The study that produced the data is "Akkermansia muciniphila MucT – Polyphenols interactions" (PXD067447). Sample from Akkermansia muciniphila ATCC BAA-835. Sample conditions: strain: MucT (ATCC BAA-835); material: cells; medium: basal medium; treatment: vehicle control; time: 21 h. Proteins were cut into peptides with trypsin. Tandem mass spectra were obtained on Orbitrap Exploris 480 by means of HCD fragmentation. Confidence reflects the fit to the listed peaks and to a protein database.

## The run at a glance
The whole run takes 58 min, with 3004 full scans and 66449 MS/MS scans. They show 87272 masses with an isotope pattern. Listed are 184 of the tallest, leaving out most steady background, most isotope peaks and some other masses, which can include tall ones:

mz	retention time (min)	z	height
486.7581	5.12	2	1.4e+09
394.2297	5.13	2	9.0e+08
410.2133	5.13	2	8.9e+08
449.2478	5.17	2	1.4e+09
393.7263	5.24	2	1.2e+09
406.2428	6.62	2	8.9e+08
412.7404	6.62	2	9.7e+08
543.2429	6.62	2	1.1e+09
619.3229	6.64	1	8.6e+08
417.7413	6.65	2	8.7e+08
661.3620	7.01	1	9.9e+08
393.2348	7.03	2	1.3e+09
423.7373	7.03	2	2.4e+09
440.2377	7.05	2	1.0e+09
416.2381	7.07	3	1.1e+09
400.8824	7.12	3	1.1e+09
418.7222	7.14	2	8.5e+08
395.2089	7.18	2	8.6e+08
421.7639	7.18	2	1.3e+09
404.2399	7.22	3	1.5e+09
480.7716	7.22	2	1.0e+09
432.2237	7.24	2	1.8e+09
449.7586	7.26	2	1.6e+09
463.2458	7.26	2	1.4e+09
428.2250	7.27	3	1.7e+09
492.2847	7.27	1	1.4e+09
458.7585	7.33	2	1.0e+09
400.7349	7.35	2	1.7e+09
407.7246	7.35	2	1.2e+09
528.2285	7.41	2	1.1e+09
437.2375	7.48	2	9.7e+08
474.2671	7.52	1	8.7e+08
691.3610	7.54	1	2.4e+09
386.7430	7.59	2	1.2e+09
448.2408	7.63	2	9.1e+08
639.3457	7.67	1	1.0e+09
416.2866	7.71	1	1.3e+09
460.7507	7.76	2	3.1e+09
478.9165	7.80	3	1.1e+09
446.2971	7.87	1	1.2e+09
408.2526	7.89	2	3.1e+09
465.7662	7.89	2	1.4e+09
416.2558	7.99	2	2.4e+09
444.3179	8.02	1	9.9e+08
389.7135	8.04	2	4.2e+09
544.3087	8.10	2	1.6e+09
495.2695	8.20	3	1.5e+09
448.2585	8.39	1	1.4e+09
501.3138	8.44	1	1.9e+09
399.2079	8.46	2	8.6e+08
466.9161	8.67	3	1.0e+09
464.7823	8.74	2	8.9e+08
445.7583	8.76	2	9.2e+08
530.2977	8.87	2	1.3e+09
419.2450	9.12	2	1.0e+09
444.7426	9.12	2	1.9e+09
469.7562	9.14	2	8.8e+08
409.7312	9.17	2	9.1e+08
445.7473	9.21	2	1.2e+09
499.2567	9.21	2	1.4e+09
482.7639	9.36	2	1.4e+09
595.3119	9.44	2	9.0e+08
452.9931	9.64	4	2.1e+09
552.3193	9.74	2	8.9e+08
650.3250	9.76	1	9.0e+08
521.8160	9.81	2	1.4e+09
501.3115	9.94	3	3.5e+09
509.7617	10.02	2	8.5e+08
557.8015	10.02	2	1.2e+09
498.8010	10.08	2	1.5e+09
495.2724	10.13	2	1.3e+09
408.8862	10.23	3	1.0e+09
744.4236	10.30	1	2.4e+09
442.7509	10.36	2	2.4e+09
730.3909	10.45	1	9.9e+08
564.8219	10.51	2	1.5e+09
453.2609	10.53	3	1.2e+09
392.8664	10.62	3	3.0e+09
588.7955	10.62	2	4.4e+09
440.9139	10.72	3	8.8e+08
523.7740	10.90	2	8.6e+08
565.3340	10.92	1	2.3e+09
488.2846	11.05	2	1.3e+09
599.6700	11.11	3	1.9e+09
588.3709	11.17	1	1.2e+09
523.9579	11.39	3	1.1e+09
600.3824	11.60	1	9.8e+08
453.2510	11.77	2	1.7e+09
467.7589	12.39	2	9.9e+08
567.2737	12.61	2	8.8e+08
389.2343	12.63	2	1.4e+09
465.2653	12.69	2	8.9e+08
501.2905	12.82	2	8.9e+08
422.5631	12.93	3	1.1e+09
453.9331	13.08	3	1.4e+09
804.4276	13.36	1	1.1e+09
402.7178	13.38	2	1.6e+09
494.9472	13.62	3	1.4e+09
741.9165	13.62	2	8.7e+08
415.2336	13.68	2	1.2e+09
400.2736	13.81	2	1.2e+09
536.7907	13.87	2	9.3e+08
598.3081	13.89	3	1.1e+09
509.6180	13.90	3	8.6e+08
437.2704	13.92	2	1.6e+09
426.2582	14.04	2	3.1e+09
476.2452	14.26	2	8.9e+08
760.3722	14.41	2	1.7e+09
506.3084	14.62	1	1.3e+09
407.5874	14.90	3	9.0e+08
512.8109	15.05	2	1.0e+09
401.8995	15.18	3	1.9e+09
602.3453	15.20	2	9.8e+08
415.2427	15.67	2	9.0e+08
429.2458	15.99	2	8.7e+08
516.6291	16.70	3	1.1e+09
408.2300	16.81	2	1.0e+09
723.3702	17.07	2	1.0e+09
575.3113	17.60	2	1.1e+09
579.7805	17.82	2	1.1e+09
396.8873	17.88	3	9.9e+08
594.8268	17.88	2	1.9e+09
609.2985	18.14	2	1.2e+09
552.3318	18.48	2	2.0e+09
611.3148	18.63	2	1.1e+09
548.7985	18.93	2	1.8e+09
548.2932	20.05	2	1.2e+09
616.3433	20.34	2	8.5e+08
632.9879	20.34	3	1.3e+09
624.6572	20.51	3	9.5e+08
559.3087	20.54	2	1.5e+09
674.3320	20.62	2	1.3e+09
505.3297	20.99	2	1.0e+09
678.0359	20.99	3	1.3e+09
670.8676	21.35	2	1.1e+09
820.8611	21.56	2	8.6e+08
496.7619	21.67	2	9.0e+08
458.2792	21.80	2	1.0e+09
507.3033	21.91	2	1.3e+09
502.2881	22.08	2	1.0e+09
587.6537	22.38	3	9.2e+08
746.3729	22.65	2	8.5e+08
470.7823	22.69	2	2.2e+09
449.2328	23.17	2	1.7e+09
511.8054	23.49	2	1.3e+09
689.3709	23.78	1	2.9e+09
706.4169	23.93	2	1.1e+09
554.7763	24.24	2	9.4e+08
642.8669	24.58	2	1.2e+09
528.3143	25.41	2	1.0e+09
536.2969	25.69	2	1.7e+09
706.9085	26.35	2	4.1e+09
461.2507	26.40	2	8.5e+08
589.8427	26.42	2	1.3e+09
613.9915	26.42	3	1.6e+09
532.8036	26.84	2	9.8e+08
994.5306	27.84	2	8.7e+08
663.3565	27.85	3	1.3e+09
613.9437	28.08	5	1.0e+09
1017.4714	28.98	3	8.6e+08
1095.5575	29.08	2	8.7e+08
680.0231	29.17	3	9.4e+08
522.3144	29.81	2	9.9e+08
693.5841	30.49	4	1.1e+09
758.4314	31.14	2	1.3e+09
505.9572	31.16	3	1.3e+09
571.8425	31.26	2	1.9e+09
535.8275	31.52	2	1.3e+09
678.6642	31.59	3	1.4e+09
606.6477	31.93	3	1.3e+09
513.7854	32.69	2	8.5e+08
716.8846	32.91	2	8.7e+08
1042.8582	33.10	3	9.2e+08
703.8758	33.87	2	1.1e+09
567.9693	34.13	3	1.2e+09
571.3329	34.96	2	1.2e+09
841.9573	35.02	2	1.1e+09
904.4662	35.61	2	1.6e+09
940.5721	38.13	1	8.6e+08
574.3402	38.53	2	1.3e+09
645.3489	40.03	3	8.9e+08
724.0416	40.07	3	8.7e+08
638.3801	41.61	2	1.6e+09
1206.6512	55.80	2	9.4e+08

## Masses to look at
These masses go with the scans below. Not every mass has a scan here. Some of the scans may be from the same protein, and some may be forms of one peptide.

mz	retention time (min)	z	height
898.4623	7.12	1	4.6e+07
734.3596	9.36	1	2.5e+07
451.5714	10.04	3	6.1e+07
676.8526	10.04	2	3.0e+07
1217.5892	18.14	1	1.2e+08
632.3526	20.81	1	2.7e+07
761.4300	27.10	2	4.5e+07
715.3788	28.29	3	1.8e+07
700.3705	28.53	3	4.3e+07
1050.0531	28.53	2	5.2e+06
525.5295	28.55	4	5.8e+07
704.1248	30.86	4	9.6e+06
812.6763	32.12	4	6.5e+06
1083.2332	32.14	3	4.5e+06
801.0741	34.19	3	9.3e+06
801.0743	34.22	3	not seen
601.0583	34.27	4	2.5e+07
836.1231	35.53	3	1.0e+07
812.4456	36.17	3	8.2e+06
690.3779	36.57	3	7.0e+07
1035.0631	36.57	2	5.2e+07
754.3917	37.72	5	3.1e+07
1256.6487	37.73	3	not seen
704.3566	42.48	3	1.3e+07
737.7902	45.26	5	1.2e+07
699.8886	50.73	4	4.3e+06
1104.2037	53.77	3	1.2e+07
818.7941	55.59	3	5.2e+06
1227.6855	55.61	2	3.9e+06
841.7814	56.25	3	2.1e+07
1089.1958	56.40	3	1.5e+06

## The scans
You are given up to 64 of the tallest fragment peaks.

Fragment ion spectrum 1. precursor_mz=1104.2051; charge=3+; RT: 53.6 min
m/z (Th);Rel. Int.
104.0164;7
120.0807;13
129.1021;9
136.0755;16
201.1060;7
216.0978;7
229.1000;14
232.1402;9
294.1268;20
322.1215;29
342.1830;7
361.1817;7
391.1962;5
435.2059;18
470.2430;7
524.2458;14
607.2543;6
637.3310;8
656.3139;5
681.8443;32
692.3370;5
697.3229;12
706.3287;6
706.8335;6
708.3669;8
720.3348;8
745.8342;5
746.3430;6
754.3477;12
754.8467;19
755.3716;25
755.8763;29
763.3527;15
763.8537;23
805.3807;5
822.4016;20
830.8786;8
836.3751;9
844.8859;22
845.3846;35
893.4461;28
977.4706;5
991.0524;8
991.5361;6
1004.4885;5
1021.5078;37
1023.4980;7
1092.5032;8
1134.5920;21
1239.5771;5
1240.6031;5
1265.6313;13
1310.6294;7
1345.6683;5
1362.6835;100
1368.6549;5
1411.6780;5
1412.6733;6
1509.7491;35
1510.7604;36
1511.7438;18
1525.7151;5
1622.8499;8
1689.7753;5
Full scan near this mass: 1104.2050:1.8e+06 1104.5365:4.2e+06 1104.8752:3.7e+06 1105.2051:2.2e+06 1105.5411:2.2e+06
First choice: C(+71.04)FIGDLKEDFATNYIFPMIQANALYEGR (70%)
Fragment ions:
ion	m/z
y12	1362.6835
y9	1021.5078
y13 isotope	1510.7604
y13	1509.7491
b14 2+ isotope	845.3846
y12 2+	681.8443
y13 2+ isotope	755.8763
b2	322.1215
y8	893.4461
y13 2+	755.3716
b13 2+ isotope	763.8537
b14 2+	844.8859
y10	1134.5920
a2	294.1268
y7	822.4016
b13-NH3 2+	754.8467
b3	435.2059
immonium Y	136.0755
b13 2+	763.3527
y4	524.2458
internal PM	229.1000
y11	1265.6313
immonium F	120.0807
b12-H2O 2+	697.3229
b13-H2O 2+	754.3477
y2	232.1402
b14-NH3 2+	836.3751
y14	1622.8499
y6	708.3669
y5	637.3310
b6	720.3348
b9	1092.5032
y3	361.1817
internal PMI	342.1830
internal PM-CO	201.1060
internal PMIQ	470.2430
internal TN	216.0978
b12 2+ isotope	706.8335
b12 2+	706.3287
b5	607.2543
y9-NH3	1004.4885
b10	1239.5771
y12-NH3	1345.6683
internal NYI	391.1962
b8	977.4706
y7-NH3	805.3807

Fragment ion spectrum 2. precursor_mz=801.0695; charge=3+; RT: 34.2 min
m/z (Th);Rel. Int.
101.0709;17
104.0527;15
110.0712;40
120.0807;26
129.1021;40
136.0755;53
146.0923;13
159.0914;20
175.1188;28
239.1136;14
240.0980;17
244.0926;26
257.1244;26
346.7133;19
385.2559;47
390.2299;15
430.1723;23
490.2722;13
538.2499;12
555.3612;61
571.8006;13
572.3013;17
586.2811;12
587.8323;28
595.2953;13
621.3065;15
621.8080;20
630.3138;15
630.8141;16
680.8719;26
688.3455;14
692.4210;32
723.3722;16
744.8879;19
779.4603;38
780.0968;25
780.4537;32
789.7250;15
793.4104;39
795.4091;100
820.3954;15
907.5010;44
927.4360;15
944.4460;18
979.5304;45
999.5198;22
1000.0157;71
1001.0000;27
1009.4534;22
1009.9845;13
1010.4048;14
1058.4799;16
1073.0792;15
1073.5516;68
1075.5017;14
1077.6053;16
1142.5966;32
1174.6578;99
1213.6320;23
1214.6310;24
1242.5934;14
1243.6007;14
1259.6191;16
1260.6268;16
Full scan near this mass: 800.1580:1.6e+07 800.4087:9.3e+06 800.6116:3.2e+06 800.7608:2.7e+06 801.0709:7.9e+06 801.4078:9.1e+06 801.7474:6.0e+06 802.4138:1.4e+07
First choice: QQFPGRTEMIAYAESHGIPIR (90%)
Fragment ions:
ion	m/z
y5	555.3612
immonium Y	136.0755
y3	385.2559
y9	979.5304
immonium H	110.0712
y10	1142.5966
y6	692.4210
y1	175.1188
immonium F	120.0807
b2	257.1244
y11 isotope	1214.6310
y11	1213.6320
y18 2+	999.5198
b11-H2O 2+ isotope	621.8080
y6 2+	346.7133
b2-NH3	240.0980
a1	101.0709
y10 2+ isotope	572.3013
b9-NH3	1058.4799
b11 isotope	1260.6268
b11 2+ isotope	630.8141
b11	1259.6191
b11 2+	630.3138
y7 2+	390.2299
immonium M	104.0527
b11-H2O 2+	621.3065
b8-NH3	927.4360
b11-NH3 isotope	1243.6007
b2-H2O	239.1136
b9	1075.5017
b11-NH3	1242.5934
y9 2+	490.2722
y10 2+	571.8006
b9 2+	538.2499
b10-NH3 2+	586.2811

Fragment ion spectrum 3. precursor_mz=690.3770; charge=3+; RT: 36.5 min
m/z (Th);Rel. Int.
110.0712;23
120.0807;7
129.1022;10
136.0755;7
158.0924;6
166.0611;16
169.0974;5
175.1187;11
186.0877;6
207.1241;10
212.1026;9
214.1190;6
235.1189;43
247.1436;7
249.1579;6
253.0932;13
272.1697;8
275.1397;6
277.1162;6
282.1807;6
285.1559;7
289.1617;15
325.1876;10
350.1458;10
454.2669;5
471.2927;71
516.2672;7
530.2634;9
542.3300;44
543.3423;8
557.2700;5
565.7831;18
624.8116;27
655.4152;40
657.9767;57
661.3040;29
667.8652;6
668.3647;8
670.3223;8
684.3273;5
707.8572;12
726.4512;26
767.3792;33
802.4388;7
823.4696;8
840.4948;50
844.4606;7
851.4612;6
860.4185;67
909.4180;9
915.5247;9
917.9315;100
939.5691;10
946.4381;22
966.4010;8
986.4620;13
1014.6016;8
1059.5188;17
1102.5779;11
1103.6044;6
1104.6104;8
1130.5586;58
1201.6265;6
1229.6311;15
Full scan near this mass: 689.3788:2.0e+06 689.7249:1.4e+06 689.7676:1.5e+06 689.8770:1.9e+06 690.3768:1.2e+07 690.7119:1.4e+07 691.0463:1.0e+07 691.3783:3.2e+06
First choice: GNDQVRFELAVNALAPNIK (99%)
Fragment ions:
ion	m/z
y4	471.2927
b10	1130.5586
y8	840.4948
y5	542.3300
y6	655.4152
y7	726.4512
b8	946.4381
b10 2+	565.7831
b9	1059.5188
b11	1229.6311
b13 2+	707.8572
y1-H2O	129.1022
y9	939.5691
internal PNI	325.1876
b9 2+	530.2634
b6	670.3223
y8-NH3	823.4696
immonium F	120.0807
internal AVN	285.1559
internal LAP	282.1807
a11	1201.6265
y4-NH3	454.2669
b10-NH3 2+	557.2700

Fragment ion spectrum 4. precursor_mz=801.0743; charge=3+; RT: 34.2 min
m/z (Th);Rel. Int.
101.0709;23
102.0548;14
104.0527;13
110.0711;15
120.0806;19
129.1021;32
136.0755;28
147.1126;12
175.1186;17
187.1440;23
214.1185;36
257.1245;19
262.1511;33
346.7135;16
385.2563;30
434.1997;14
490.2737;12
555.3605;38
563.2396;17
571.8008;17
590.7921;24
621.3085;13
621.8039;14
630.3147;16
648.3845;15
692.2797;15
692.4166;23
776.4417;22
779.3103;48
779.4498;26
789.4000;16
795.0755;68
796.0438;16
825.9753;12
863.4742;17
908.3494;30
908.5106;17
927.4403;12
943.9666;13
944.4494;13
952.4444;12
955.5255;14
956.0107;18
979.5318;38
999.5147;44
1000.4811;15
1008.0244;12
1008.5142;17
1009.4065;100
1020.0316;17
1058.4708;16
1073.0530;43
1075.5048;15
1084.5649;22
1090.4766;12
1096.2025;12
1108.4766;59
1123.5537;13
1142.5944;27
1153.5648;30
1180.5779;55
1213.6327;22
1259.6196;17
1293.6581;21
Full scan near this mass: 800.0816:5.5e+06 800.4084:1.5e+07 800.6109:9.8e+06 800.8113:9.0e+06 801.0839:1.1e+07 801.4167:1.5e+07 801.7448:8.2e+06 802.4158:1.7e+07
Same precursor as scan 2 and at about the same time. Recurring here: scan 2's y6, y6 2+, y9, y9 2+, y10, y10 2+, y11 and y18 2+.
First choice: QQFPGRTEMIAYAESHGIPIR (99%)
Fragment ions:
ion	m/z
parent-H2O 3+	795.0755
y18 2+	999.5147
y19 2+	1073.0530
y5	555.3605
y9	979.5318
y3	385.2563
immonium Y	136.0755
y10	1142.5944
y7	779.4498
y6	692.4166
a1	101.0709
y11	1213.6327
immonium F	120.0806
b2	257.1245
b11	1259.6196
y1	175.1186
y10 2+	571.8008
b9-NH3	1058.4708
b11 2+	630.3147
y6 2+	346.7135
b9	1075.5048
immonium H	110.0711
immonium E	102.0548
b11-NH3 2+	621.8039
b11-H2O 2+	621.3085
immonium M	104.0527
b8	944.4494
b17 2+	952.4444
y9 2+	490.2737
b8-NH3	927.4403
Probably mixed in: LVHNALQSMEGIVTESEEGDSR (3+), giving y2 262.1511, y4 434.1997, y5 563.2396, b6 648.3845, y6 692.2797, b7 776.4417, b8 863.4742, y9 1009.4065, y10 1108.4766, b10 1123.5537, b11 1180.5779, b12 1293.6581

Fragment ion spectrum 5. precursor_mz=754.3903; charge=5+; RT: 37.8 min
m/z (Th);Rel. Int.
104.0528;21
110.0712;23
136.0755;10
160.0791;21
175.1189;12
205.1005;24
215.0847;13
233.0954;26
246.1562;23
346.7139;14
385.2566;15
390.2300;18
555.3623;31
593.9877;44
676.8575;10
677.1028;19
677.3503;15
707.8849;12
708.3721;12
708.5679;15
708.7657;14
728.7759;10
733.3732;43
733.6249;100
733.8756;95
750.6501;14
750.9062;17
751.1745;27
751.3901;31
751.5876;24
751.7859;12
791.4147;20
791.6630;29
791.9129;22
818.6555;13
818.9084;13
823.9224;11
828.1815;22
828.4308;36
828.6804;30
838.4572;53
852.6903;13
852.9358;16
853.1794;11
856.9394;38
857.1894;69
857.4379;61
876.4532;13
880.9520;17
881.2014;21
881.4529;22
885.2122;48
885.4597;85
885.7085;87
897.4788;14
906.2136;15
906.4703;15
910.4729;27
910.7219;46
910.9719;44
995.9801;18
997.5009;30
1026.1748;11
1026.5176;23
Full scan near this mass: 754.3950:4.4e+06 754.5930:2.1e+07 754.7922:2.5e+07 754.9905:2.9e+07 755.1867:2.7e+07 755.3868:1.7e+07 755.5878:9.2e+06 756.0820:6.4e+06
Against scan 4, the neutral mass is about 1366.71 Da heavier. Recurring here: that scan's y1, y3, y5 and y6 2+.
First choice: VIAPWRDPEFRQQFPGRTEMIAYAESHGIPIR (60%)
Fragment ions:
ion	m/z
b7	838.4572
y5	555.3623
immonium H	110.0712
b26 3+ isotope	1026.5176
immonium M	104.0528
y7 2+	390.2300
y3	385.2566
y6 2+	346.7139
y1	175.1189
b26 3+	1026.1748
immonium Y	136.0755

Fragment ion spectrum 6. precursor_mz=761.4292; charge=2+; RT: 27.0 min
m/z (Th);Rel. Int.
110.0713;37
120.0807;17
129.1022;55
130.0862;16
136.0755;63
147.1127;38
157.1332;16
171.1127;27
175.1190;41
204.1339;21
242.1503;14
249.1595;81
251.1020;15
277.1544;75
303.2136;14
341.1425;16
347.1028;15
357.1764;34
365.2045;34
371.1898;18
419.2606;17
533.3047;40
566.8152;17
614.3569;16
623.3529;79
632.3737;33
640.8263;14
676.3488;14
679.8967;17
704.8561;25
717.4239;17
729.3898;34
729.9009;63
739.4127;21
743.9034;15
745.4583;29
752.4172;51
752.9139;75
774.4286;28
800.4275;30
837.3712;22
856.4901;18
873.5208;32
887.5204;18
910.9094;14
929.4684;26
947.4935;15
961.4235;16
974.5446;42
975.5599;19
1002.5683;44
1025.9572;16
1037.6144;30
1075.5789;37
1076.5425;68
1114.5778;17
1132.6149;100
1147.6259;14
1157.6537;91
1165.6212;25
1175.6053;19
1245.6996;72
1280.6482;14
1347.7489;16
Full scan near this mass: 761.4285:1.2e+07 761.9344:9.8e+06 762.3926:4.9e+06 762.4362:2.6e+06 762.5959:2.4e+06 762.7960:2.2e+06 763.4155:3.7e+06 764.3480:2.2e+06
First choice: YLLGTSIARPCISK (99%)
Fragment ions:
ion	m/z
y11	1132.6149
a2	249.1595
y12 2+	623.3529
parent-NH3 2+	752.9139
b2	277.1544
y12	1245.6996
immonium Y	136.0755
y1-H2O	129.1022
parent-H2O 2+	752.4172
y9	974.5446
y1	147.1127
y7	774.4286
internal LG	171.1127
b9	975.5599
y8	887.5204
y13 2+	679.8967
y11 2+	566.8152
y1-NH3	130.0862

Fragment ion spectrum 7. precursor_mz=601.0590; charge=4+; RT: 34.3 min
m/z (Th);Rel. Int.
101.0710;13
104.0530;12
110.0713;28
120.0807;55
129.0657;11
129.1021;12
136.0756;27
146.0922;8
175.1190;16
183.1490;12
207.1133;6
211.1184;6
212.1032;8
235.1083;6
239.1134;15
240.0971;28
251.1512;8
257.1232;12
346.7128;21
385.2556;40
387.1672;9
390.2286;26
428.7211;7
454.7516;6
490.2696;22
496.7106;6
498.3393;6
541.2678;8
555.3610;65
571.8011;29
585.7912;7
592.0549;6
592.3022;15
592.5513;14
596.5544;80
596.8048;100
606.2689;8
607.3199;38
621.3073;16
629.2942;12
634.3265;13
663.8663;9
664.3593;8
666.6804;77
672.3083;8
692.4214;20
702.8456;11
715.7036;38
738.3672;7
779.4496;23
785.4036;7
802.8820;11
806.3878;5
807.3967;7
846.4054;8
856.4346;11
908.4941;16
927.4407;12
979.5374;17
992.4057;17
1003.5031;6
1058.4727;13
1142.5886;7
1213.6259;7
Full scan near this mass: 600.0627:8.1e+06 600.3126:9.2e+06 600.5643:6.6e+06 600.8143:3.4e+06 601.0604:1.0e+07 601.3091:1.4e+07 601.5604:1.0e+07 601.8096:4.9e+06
The same neutral mass as scan 4, at another charge and at about the same time. Recurring here: scan 4's y6, y6 2+, y7, y9, y9 2+, y10, y10 2+ and y11.
First choice: QQFPGRTEMIAYAESHGIPIR (99%)
Fragment ions:
ion	m/z
parent-NH3 4+	596.8048
parent-H2O 4+	596.5544
y18 3+	666.6804
y5	555.3610
immonium F	120.0807
y3	385.2556
y19 3+	715.7036
y11 2+	607.3199
y10 2+	571.8011
immonium H	110.0713
b2-NH3	240.0971
immonium Y	136.0756
y7 2+	390.2286
y7	779.4496
y9 2+	490.2696
y6 2+	346.7128
y6	692.4214
y9	979.5374
b11-H2O 2+	621.3073
y1	175.1190
y8	908.4941
b2-H2O	239.1134
a1	101.0710
y17 3+	634.3265
b9-NH3	1058.4727
immonium M	104.0530
b8-NH3	927.4407
b2	257.1232
b14-H2O 2+	802.8820
b12-H2O 2+	702.8456
y12 2+	663.8663
b3-NH3	387.1672
internal PGRTEM	672.3083
b15-H2O 2+	846.4054
b13-H2O 2+	738.3672
y11	1213.6259
b10-H2O 2+	585.7912
y10	1142.5886
internal AY	235.1083
y8 2+	454.7516
internal AY-CO	207.1133
y4	498.3393

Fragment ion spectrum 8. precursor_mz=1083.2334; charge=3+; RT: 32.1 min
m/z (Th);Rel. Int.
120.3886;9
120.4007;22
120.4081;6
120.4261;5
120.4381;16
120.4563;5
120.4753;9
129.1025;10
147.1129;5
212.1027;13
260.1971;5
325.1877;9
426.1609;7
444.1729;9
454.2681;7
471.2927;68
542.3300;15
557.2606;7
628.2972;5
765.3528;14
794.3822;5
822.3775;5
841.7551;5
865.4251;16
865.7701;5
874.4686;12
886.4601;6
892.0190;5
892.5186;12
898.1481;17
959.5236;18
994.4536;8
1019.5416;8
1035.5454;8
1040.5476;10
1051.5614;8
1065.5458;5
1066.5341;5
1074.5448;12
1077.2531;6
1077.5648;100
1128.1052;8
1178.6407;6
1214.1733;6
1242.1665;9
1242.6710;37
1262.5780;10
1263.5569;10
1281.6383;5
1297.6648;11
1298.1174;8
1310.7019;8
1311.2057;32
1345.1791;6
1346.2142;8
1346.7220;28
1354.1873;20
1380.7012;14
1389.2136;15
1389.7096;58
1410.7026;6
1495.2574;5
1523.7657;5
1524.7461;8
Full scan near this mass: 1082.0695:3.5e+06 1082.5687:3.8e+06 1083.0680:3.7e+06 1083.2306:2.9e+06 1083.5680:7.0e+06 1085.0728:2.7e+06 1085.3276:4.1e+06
First choice: EGADAIAHGATGKGNDQVRFELAVNALAPNIK (90%)
Fragment ions:
ion	m/z
parent-NH3 3+	1077.5648
y4	471.2927
y5	542.3300
b28 2+	1389.2136
b28-NH3 2+	1380.7012
b8	765.3528
y1-H2O	129.1025
y24 2+	1242.1665
b5	444.1729
internal PNI	325.1877
y25 2+	1310.7019
y26 2+	1346.2142
b11	994.4536
b5-H2O	426.1609
b6	557.2606
y4-NH3	454.2681
b27-NH3 2+	1345.1791
y2	260.1971
y1	147.1129
a9	794.3822
b9	822.3775
y16 2+	892.0190
b7	628.2972

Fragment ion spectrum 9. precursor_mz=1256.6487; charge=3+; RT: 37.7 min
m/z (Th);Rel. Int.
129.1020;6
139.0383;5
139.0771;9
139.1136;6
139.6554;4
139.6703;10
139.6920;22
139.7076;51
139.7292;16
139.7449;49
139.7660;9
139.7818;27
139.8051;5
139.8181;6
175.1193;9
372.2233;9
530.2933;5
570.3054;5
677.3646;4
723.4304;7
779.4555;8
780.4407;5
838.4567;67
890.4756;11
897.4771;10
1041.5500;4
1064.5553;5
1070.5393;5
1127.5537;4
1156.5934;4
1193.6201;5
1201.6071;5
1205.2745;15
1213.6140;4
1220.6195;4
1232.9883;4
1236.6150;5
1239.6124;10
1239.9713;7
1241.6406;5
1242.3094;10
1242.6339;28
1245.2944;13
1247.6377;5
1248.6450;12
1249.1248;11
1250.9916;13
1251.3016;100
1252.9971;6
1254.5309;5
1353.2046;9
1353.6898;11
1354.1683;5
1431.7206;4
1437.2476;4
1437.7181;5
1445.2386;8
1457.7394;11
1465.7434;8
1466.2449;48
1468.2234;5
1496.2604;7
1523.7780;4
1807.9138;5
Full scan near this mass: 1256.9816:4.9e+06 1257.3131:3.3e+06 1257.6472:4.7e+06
First choice: VIAPWRDPEFRQQFPGRTEMIAYAESHGIPIR (60%)
Fragment ions:
ion	m/z
b7	838.4567
y8-H2O	890.4756
y1	175.1193
y25 2+	1465.7434
y7	779.4555
b6	723.4304
b9	1064.5553
b10-H2O	1193.6201

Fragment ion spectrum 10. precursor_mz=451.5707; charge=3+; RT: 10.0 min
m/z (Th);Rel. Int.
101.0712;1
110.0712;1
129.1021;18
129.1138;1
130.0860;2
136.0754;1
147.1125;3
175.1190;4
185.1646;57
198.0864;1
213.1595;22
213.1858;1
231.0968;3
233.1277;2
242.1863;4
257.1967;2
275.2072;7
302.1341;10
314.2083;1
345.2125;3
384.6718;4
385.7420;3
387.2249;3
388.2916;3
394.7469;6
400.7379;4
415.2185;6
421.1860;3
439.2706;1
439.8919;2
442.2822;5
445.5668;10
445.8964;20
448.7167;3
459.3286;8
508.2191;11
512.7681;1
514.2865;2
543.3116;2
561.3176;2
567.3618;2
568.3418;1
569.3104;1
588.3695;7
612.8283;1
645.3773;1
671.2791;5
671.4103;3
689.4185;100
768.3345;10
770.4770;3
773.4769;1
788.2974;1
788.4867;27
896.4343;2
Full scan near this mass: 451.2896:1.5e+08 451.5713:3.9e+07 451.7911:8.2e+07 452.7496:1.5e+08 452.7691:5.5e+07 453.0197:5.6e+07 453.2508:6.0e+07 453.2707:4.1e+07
First choice: QSLKKPYSMDR (99%)
Fragment ions:
ion	m/z
parent-NH3 3+	445.8964
y4	508.2191
parent-H2O 3+	445.5668
y6	768.3345
y5	671.2791
y1	175.1190
y6 2+	384.6718
y7 2+	448.7167
y3	421.1860
b5-H2O	567.3618
y7	896.4343
immonium Y	136.0754
a1	101.0712
y10 2+	612.8283
y8 2+	512.7681
y9 2+	569.3104
b2-H2O	198.0864
b4-H2O	439.2706
immonium R	129.1138
b5-NH3	568.3418
Probably mixed in: IVTEALKK (2+), giving y1 147.1125, b2 213.1595, y2 275.2072, b3 314.2083, y3 388.2916, y4 459.3286, b5 514.2865, y5 588.3695, y6 689.4185, y7 788.4867

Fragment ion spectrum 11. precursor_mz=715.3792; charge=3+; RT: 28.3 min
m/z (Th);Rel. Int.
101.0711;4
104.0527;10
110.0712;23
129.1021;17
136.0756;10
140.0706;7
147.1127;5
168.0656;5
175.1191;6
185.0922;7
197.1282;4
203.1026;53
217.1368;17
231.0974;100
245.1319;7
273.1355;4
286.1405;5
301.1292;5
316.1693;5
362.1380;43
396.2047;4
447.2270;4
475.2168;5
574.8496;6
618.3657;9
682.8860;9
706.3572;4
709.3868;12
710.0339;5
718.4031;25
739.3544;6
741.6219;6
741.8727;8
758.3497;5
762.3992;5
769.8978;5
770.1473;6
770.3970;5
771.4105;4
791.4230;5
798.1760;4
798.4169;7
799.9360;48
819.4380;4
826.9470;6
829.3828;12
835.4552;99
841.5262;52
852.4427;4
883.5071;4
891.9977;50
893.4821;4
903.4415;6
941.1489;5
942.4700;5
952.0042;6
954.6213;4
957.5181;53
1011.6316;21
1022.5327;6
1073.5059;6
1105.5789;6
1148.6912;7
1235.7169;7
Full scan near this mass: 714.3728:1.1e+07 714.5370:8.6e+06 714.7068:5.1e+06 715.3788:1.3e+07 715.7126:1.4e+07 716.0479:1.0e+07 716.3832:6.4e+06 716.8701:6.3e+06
First choice: TEMIAYAESHGIPIRQSLK (99%)
Fragment ions:
ion	m/z
b2	231.0974
y15 2+	835.4552
a2	203.1026
y17 2+	957.5181
y7	841.5262
y16 2+	891.9977
y14 2+	799.9360
b3	362.1380
y13 2+	718.4031
immonium H	110.0712
y9	1011.6316
internal MI-CO	217.1368
y1-H2O	129.1021
immonium Y	136.0756
immonium M	104.0527
y11 2+	618.3657
y12 2+	682.8860
y10	1148.6912
internal MI	245.1319
y11	1235.7169
y10 2+	574.8496
y15-NH3 2+	826.9470
y1	147.1127
internal MIA	316.1693
y14-NH3 2+	791.4230
immonium Q	101.0711

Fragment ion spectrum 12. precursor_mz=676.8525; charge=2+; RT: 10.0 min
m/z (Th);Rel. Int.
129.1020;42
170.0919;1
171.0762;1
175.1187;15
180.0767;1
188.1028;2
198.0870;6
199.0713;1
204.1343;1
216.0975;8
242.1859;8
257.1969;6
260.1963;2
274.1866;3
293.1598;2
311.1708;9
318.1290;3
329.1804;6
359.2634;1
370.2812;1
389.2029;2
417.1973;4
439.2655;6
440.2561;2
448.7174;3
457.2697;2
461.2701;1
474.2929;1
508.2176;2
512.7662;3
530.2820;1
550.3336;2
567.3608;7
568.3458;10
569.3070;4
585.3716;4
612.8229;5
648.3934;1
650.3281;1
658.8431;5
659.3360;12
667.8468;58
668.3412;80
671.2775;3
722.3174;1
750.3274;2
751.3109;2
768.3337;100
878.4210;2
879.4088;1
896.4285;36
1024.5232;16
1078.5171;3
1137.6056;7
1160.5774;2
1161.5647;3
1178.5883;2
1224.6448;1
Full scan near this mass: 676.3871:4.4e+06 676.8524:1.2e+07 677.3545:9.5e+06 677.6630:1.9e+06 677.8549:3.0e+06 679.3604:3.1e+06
Same neutral mass as scan 10, at another charge and at about the same time. The peaks in common include scan 10's y4, y5, y6, y7, y7 2+, y8 2+, y9 2+ and y10 2+.
First choice: QSLKKPYSMDR (99%)
Fragment ions:
ion	m/z
y6	768.3337
parent-NH3 2+	668.3412
parent-H2O 2+	667.8468
y7	896.4285
y8	1024.5232
y1	175.1187
b5-NH3	568.3458
b3-H2O	311.1708
internal LK	242.1859
b2	216.0975
b5-H2O	567.3608
y9	1137.6056
internal KK	257.1969
b4-H2O	439.2655
b2-H2O	198.0870
b3	329.1804
y10 2+	612.8229
y9 2+	569.3070
b5	585.3716
y8 2+	512.7662
y7 2+	448.7174
y5	671.2775
b10-NH3	1161.5647
y4	508.2176
y6-NH3	751.3109
b10-H2O	1160.5774
b10	1178.5883
y6-H2O	750.3274
a2	188.1028
y7-H2O	878.4210
y7-NH3	879.4088
internal LKK	370.2812
y10	1224.6448
b2-NH3	199.0713

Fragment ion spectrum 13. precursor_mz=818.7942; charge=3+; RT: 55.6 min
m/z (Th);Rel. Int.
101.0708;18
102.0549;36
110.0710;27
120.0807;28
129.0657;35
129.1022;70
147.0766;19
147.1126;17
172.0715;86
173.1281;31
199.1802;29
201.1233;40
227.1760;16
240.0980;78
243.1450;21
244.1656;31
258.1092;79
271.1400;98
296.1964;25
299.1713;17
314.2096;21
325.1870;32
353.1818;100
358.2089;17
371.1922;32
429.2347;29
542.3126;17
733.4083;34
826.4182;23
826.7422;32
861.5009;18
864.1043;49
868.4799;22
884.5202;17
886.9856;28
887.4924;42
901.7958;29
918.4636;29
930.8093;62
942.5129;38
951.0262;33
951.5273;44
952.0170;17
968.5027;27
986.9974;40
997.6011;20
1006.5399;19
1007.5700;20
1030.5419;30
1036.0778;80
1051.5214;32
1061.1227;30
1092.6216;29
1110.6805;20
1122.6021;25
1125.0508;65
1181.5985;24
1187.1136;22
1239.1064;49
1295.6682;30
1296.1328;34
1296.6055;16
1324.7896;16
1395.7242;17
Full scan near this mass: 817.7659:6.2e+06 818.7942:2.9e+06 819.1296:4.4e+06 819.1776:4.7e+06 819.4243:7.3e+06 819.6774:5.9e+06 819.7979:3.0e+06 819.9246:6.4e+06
First choice: GNVIGIQYDGLDVLLKELGVNPK (99%)
Fragment ions:
ion	m/z
b3	271.1400
b2	172.0715
y19 2+	1036.0778
y1-H2O	129.1022
y17 2+ isotope	951.5273
y16 2+ isotope	887.4924
y17-NH3 2+	942.5129
immonium E	102.0549
y17 2+	951.0262
y2	244.1656
y20 2+	1092.6216
y16 2+	886.9856
a3	243.1450
y18 2+	1007.5700
y9	997.6011
y10	1110.6805
immonium Q	101.0708
y3	358.2089
y8	884.5202
y1	147.1126
internal GIQ	299.1713
y12	1324.7896

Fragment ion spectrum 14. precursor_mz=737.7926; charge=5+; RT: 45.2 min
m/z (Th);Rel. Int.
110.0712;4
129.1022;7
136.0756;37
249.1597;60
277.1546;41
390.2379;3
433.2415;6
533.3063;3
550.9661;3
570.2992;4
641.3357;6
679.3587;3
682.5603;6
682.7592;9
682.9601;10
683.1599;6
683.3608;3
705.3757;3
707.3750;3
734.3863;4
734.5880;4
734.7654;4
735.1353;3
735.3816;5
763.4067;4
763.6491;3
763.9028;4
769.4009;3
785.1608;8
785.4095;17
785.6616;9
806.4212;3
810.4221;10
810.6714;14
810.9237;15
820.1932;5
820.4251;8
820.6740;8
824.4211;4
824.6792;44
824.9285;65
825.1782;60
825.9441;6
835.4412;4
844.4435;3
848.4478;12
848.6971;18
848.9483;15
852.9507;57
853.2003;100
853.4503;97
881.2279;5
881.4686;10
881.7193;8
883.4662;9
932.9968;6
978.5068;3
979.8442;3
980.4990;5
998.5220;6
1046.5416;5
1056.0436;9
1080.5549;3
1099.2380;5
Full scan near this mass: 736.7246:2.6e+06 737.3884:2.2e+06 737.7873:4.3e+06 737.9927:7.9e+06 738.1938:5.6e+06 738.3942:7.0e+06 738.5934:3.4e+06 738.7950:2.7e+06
First choice: YLLGTSIARPC(+71.04)ISKDMVDLAIREGADAIAHGATGK (30%)
Fragment ions:
ion	m/z
a2	249.1597
b2	277.1546
immonium Y	136.0756
y33 5+ 2nd isotope	682.9601
y21 2+	1056.0436
y33 5+ isotope	682.7592
y18 2+	883.4662
y1-H2O	129.1022
y7	641.3357
y33 5+ 3rd isotope	683.1599
y33 5+	682.5603
y20 2+	998.5220
y17 2+	825.9441
y5	433.2415
y19 2+	932.9968
y32 3+	1099.2380
y30 3+	1046.5416
parent-NH3 5+ isotope	734.5880
y6	570.2992
immonium H	110.0712
parent-NH3 5+	734.3863
y28 3+	979.8442
y16 2+	769.4009
y17 3+	550.9661
b3	390.2379

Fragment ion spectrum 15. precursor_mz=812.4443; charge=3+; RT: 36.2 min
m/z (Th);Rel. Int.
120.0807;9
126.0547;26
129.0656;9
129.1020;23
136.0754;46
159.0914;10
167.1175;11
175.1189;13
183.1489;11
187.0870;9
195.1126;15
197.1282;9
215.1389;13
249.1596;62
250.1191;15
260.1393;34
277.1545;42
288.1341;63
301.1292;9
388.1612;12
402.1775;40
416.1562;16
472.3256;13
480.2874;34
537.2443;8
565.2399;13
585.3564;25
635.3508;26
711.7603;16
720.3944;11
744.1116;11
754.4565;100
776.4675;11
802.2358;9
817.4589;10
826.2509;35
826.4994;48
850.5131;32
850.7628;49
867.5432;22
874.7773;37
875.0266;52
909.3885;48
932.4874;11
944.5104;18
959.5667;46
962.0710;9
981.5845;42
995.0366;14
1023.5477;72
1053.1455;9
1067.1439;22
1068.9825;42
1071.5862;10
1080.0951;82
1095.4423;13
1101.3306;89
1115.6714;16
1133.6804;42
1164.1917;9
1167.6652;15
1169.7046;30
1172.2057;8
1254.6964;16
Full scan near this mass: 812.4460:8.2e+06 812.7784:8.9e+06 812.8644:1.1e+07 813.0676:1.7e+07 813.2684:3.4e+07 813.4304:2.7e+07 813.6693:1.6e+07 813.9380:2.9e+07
Against scan 6, this peptide measures about 913.47 Da heavier. Recurring here: that scan's b2. Moved by the same mass, divided by the ion's charge: that scan's y11 2+ to 1023.5477 (y19 2+ here), y12 2+ to 1080.0951 (y20 2+ here).
First choice: YLLGTSIARPCISKDMVDLAIR (90%)
Fragment ions:
ion	m/z
y20 2+	1080.0951
y19 2+	1023.5477
a2	249.1596
immonium Y	136.0754
b2	277.1545
y17 2+	944.5104
y18 2+	995.0366
y1	175.1189
y4	472.3256
y8	932.4874
y20 3+	720.3944
y7	817.4589
y20-NH3 2+	1071.5862
Probably mixed in: TWNYPPPPVIIRPQPPPPRPVPPSPIPLPVKPSLYR (5+), giving b2 288.1341, b3 402.1775, b4 565.2399, y5 635.3508, y8 959.5667, y10 1169.7046

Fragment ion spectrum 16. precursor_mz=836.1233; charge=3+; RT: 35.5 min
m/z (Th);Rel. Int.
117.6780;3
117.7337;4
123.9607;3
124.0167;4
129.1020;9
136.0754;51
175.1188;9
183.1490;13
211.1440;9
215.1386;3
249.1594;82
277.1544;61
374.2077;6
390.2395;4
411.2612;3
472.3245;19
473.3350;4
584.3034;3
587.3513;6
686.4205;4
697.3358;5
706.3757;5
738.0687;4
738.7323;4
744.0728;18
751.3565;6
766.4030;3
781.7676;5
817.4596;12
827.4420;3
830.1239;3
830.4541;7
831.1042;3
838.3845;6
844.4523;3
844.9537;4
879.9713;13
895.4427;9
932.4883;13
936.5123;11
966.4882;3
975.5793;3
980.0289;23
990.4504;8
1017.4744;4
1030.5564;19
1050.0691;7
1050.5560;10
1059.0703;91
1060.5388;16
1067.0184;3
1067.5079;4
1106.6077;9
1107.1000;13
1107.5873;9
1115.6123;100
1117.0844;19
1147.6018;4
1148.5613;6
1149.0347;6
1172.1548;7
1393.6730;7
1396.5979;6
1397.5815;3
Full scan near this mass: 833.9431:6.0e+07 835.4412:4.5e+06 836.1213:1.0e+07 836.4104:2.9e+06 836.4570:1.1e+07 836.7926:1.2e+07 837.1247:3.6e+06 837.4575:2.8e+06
Relative to scan 15, this peptide measures about 71.04 Da heavier. The peaks in common include scan 15's b2, y1, y4, y7 and y8. Shifted by that mass, divided by the ion's charge: that scan's y17 2+ to 980.0289, y18 2+ to 1030.5564, y19 2+ to 1059.0703, y20 2+ to 1115.6123, y20 3+ to 744.0728.
First choice: YLLGTSIARPC(+71.04)ISKDMVDLAIR (70%)
Fragment ions:
ion	m/z
y20 2+	1115.6123
y19 2+	1059.0703
a2	249.1594
b2	277.1544
immonium Y	136.0754
y17 2+	980.0289
y4	472.3245
y18 2+	1030.5564
y20 3+	744.0728
y20-NH3 2+	1107.1000
y15 2+	879.9713
y8	932.4883
y7	817.4596
y16 2+	936.5123
y19-NH3 2+	1050.5560
y20-H2O 2+	1106.6077
y1	175.1188
parent-NH3 3+	830.4541
y21 2+	1172.1548
y19-H2O 2+	1050.0691
y5	587.3513
y21 3+	781.7676
y19 3+	706.3757
y6	686.4205
y14 2+ isotope	844.9537
b3	390.2395
y14 2+	844.4523
y13 2+	766.4030
parent-H2O 3+	830.1239

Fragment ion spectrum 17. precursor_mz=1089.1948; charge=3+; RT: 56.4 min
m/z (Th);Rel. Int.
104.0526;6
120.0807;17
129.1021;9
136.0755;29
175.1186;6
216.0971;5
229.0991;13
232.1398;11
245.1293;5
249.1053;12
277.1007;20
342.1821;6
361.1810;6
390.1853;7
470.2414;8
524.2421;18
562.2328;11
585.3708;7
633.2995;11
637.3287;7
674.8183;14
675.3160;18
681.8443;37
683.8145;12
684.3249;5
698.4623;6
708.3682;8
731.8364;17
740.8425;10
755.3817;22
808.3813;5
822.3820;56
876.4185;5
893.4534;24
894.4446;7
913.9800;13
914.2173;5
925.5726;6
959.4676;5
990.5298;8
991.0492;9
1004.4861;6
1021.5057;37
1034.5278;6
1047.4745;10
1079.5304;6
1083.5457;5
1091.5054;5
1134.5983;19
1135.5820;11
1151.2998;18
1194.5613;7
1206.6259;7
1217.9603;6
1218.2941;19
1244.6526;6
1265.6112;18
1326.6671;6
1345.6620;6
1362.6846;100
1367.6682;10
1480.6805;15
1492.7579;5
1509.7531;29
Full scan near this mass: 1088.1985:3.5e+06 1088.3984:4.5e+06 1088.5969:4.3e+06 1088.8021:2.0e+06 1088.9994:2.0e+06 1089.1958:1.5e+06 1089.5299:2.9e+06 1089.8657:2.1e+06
First choice: (+26.02)-CFIGDLKEDFATNYIFPMIQANALYEGR (80%)
Fragment ions:
ion	m/z
y12	1362.6846
b14 2+	822.3820
y9	1021.5057
y12 2+	681.8443
immonium Y	136.0755
y13	1509.7531
y8	893.4534
y13 2+	755.3817
b2	277.1007
y10	1134.5983
y4	524.2421
b6	675.3160
b13-H2O 2+	731.8364
immonium F	120.0807
b13	1480.6805
b12-H2O 2+	674.8183
internal PM	229.0991
a2	249.1053
b12 2+	683.8145
b5	562.2328
y2	232.1398
b11 2+	633.2995
b9	1047.4745
b13 2+	740.8425
y6	708.3682
internal PMIQ	470.2414
b10	1194.5613
b3	390.1853
y5	637.3287
y9-NH3	1004.4861
immonium M	104.0526
y1	175.1186
y3	361.1810
y12-NH3	1345.6620
internal PMI	342.1821
y8-NH3	876.4185
internal TN	216.0971
y25 3+	959.4676
internal FP	245.1293

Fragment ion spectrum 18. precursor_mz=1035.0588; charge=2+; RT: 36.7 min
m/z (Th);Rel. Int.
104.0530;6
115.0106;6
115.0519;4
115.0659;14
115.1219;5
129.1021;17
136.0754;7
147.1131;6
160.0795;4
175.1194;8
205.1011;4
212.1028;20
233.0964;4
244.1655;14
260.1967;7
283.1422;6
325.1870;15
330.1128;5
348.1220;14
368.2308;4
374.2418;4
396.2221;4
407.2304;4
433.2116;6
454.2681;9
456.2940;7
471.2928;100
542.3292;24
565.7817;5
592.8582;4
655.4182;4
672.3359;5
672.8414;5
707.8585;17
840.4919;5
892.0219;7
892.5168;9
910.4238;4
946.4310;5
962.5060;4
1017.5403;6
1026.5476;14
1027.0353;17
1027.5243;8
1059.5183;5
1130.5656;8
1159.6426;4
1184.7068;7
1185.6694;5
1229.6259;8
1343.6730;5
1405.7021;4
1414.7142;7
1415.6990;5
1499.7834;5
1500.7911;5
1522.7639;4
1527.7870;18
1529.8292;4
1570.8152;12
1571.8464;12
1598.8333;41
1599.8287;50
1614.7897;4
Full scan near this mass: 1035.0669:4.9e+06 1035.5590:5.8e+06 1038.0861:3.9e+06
Same neutral mass as scan 3, in a different charge state and at about the same time. Recurring here: scan 3's b10, b10 2+, b11, b13 2+, y4, y5, y6 and y8.
First choice: GNDQVRFELAVNALAPNIK (99%)
Fragment ions:
ion	m/z
y4	471.2928
b15 isotope	1599.8287
b15	1598.8333
y5	542.3292
internal PN	212.1028
b14	1527.7870
y1-H2O	129.1021
b13 2+	707.8585
internal PNI	325.1870
parent-NH3 2+	1026.5476
y16 2+ isotope	892.5168
y4-NH3	454.2681
b11	1229.6259
b10	1130.5656
y2	260.1967
y16 2+	892.0219
b13	1414.7142
y1	147.1131
internal APN	283.1422
b10 2+	565.7817
b8	946.4310
b12 2+ isotope	672.8414
y8	840.4919
b9	1059.5183
b12	1343.6730
b12 2+	672.3359
internal LAPN	396.2221
y6	655.4182
y3	374.2418

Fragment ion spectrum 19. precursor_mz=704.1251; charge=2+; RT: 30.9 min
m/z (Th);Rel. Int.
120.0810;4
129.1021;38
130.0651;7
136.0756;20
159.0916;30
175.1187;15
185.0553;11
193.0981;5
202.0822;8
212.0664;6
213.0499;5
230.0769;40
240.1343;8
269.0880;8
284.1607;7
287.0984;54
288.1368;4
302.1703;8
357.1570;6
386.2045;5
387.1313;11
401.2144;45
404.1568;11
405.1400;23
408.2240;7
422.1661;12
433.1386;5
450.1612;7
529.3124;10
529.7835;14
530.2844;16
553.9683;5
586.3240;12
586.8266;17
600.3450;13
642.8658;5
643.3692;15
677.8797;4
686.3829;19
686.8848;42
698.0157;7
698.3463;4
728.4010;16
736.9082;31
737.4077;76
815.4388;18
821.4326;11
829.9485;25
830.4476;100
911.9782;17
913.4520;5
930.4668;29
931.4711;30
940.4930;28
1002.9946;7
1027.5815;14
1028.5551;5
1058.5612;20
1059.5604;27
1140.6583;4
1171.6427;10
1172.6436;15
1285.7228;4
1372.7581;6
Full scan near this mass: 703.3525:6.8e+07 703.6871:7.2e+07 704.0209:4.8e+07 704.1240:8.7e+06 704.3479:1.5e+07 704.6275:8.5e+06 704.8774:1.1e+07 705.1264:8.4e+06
First choice: none found
Several fragments fit a peptide of similar m/z: DNGYWTSLLKDSQAKPER (3+), giving y1 175.1187, b2 230.0769, b3 287.0984, y3 401.2144, b4 450.1612, y4 529.3124, y5 600.3450, y6 728.4010, y7 815.4388, y8 930.4668, y9 1058.5612, y10 1171.6427

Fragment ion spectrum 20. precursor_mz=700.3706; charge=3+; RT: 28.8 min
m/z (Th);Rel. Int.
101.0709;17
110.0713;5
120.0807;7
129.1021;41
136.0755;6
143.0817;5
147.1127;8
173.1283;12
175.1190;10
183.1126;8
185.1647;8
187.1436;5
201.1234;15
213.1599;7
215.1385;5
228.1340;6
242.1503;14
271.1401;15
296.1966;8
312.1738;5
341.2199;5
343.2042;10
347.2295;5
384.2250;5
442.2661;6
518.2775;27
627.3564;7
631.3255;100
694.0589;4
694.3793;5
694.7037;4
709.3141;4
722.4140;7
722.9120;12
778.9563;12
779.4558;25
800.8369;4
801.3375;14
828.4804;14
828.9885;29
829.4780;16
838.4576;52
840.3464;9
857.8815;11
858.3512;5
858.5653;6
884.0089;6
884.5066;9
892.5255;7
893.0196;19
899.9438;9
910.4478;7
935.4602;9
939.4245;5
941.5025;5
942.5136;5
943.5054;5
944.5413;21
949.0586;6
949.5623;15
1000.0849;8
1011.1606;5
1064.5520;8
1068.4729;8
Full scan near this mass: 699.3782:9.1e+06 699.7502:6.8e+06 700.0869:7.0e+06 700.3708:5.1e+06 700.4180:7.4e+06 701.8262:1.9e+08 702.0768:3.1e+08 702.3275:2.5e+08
First choice: VIAPWRDPEFRQQFPGR (90%)
Fragment ions:
ion	m/z
y10 2+	631.3255
b7	838.4576
y8 2+	518.2775
immonium Q	101.0709
y1	175.1190
y15-NH3 2+	935.4602
y14-NH3 2+	899.9438
b9	1064.5520
a2	185.1647
immonium F	120.0807
b2	213.1599

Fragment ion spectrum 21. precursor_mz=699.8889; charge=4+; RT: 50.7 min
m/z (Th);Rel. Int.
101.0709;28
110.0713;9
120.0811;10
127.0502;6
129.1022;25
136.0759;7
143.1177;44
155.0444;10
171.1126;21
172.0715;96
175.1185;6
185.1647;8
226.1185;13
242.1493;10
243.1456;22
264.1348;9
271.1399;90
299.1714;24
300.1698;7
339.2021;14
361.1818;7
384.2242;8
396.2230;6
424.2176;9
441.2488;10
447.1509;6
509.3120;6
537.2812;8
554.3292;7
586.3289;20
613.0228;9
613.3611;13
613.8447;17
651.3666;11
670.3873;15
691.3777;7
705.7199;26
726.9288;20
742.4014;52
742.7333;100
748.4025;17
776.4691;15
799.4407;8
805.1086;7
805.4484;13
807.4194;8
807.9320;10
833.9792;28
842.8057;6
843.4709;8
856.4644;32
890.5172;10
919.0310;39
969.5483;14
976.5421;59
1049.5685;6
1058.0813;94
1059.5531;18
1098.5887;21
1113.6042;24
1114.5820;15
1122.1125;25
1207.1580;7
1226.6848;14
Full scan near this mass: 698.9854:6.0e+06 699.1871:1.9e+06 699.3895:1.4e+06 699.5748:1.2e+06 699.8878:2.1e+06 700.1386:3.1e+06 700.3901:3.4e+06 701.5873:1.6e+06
Against scan 13, this peptide measures about 342.17 Da heavier. Recurring here: scan 13's b2 and b3. Shifted by that mass, divided by the ion's charge: that scan's y2 to 586.3289 (y5 here), y8 to 1226.6848 (y11 here), y16 2+ to 1058.0813 (y19 2+ here), y17 2+ to 1122.1125 (y20 2+ here), y19 2+ to 1207.1580 (y22 2+ here).
First choice: GNVIGIQYDGLDVLLKELGVNPKGER (99%)
Fragment ions:
ion	m/z
b2	172.0715
y19 2+	1058.0813
b3	271.1399
y18 2+	976.5421
internal IG-CO	143.1177
y17 2+	919.0310
y8	856.4644
y15 2+	833.9792
immonium Q	101.0709
y19 3+	705.7199
y20 2+	1122.1125
internal GIQ	299.1714
a3	243.1456
y10	1098.5887
internal IG	171.1126
y13 2+	726.9288
y5	586.3289
y20 3+	748.4025
y11 2+	613.8447
y12 2+	670.3873
y14 2+	776.4691
y9	969.5483
y11	1226.6848
y17 3+ isotope	613.3611
y22 3+ isotope	805.4484
y18 3+	651.3666
b2-NH3	155.0444
y16 2+	890.5172
internal IQ	242.1493
b5	441.2488
y17 3+	613.0228
b5-NH3	424.2176
y7	799.4407
b4	384.2242
b6	554.3292
immonium Y	136.0759
y22 3+	805.1086
y22 2+	1207.1580
y3	361.1818
y1	175.1185
y19-NH3 2+	1049.5685
y23 3+	842.8057

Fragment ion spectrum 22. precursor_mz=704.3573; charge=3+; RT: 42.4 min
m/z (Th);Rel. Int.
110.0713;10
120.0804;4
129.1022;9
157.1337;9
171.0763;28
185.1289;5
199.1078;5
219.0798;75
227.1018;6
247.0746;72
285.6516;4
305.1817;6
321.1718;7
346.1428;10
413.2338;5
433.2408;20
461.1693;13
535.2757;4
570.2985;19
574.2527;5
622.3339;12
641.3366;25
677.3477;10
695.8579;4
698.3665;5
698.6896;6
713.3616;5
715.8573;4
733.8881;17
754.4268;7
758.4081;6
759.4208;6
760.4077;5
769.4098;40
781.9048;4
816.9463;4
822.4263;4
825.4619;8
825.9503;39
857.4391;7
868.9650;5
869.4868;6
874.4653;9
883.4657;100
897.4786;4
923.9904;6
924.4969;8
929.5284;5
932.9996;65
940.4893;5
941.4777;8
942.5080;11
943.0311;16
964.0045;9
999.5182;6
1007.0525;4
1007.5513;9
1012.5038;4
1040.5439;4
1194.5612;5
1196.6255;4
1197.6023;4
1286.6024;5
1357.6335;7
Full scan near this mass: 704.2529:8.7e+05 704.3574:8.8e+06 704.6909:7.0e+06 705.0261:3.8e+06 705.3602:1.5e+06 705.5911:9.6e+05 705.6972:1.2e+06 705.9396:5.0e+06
First choice: DMVDLAIREGADAIAHGATGK (99%)
Fragment ions:
ion	m/z
y18 2+	883.4657
a2	219.0798
b2	247.0746
y19 2+	932.9996
y16 2+	769.4098
y17 2+	825.9503
y7	641.3366
y5	433.2408
y6	570.2985
y15 2+	733.8881
b4	461.1693
y19 3+	622.3339
b3	346.1428
immonium H	110.0713
y14 2+	677.3477
internal LA-CO	157.1337
y18-H2O 2+	874.4653
y1-H2O	129.1022
y19-H2O 2+ isotope	924.4969
y9	825.4619
y8	754.4268
y7 2+	321.1718
b13	1357.6335
y19-H2O 2+	923.9904
parent-NH3 3+	698.6896
y3	305.1817
y9 2+	413.2338
internal LA	185.1289
b5	574.2527
b12	1286.6024
y16-H2O 2+	760.4077
y10	940.4893
y6 2+	285.6516
y17-H2O 2+	816.9463

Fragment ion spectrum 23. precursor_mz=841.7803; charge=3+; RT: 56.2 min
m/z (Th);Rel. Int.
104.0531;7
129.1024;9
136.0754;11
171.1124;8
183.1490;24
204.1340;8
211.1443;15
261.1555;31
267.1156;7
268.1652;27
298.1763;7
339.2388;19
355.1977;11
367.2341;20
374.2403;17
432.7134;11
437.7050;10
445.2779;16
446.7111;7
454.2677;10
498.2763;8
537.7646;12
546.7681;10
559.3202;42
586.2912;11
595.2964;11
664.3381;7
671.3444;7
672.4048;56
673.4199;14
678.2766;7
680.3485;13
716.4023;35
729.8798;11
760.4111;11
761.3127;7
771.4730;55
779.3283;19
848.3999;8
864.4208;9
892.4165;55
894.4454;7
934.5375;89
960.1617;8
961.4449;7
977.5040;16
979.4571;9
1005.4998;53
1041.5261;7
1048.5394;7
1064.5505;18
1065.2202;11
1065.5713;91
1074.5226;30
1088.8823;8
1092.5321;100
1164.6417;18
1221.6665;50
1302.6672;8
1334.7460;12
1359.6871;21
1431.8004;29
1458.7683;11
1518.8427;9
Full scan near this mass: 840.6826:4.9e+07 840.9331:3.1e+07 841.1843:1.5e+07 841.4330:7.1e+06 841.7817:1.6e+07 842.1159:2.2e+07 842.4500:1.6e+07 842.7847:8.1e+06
First choice: GERDGYTLLSPLGVMYVLNALGGK (99%)
Fragment ions:
ion	m/z
b10	1092.5321
y10	1065.5713
y9	934.5375
y7	672.4048
b8	892.4165
y8	771.4730
b9	1005.4998
y12	1221.6665
y6	559.3202
y14 2+	716.4023
y3	261.1555
b10-H2O	1074.5226
y14	1431.8004
internal PLG	268.1652
internal PL-CO	183.1490
b13	1359.6871
internal PLGV	367.2341
b7	779.3283
y11	1164.6417
y4	374.2403
y5	445.2779
a9	977.5040
internal PL	211.1443
b13 2+	680.3485
b10-H2O 2+	537.7646
y13	1334.7460
b11-H2O 2+	586.2912
b14 2+	729.8798
internal SPLG	355.1977
b11 2+	595.2964
immonium Y	136.0754
b14	1458.7683
b8-H2O 2+	437.7050
b10 2+	546.7681
y1-H2O	129.1024
y15	1518.8427
a8	864.4208
internal PLGVM	498.2763
internal LG	171.1124
y2	204.1340
b12	1302.6672
internal LSP	298.1763
y10-NH3	1048.5394
b7-H2O	761.3127
immonium M	104.0531
b13-H2O 2+	671.3444
b6	678.2766
b8 2+	446.7111

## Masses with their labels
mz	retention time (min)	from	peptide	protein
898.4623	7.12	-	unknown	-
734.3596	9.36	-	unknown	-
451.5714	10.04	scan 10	QSLKKPYSMDR	argG
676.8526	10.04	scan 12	QSLKKPYSMDR	argG
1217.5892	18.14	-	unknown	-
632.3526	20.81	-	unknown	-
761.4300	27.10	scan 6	YLLGTSIARPCISK	argG
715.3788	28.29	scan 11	TEMIAYAESHGIPIRQSLK	argG
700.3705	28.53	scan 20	VIAPWRDPEFRQQFPGR	argG
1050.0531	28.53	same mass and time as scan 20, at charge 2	VIAPWRDPEFRQQFPGR	argG
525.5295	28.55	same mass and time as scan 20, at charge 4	VIAPWRDPEFRQQFPGR	argG
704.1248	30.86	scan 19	unknown	-
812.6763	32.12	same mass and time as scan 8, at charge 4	EGADAIAHGATGKGNDQVRFELAVNALAPNIK	argG
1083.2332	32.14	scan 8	EGADAIAHGATGKGNDQVRFELAVNALAPNIK	argG
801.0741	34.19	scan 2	QQFPGRTEMIAYAESHGIPIR	argG
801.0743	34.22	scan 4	QQFPGRTEMIAYAESHGIPIR	argG
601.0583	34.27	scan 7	QQFPGRTEMIAYAESHGIPIR	argG
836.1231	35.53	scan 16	YLLGTSIARPC(+71.04)ISKDMVDLAIR (uncertain)	argG, if the peptide is right
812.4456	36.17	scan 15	YLLGTSIARPCISKDMVDLAIR	argG
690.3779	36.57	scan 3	GNDQVRFELAVNALAPNIK	argG
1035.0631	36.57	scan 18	GNDQVRFELAVNALAPNIK	argG
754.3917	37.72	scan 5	VIAPWRDPEFRQQFPGRTEMIAYAESHGIPIR (uncertain)	argG, if the peptide is right
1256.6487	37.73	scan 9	VIAPWRDPEFRQQFPGRTEMIAYAESHGIPIR (uncertain)	argG, if the peptide is right
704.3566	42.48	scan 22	DMVDLAIREGADAIAHGATGK	argG
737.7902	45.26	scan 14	YLLGTSIARPC(+71.04)ISKDMVDLAIREGADAIAHGATGK (only a guess)	argG, if the peptide is right
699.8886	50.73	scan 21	GNVIGIQYDGLDVLLKELGVNPKGER	argG
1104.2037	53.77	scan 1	C(+71.04)FIGDLKEDFATNYIFPMIQANALYEGR (uncertain)	argG, if the peptide is right
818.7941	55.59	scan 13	GNVIGIQYDGLDVLLKELGVNPK	argG
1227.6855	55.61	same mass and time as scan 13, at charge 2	GNVIGIQYDGLDVLLKELGVNPK	argG
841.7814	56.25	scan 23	GERDGYTLLSPLGVMYVLNALGGK	argG
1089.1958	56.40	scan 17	(+26.02)-CFIGDLKEDFATNYIFPMIQANALYEGR (uncertain)	argG, if the peptide is right

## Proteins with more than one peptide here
- Scans 2, 3, 4, 6, 7, 8, 10, 11, 12, 13, 15, 18, 20, 21, 22 and 23: 12 peptides of Argininosuccinate synthase (argG, B2UP27). These scans cover residues 84-180 and 231-277 of its 430 residues. Scans 1, 5, 9, 14, 16 and 17 may belong here too.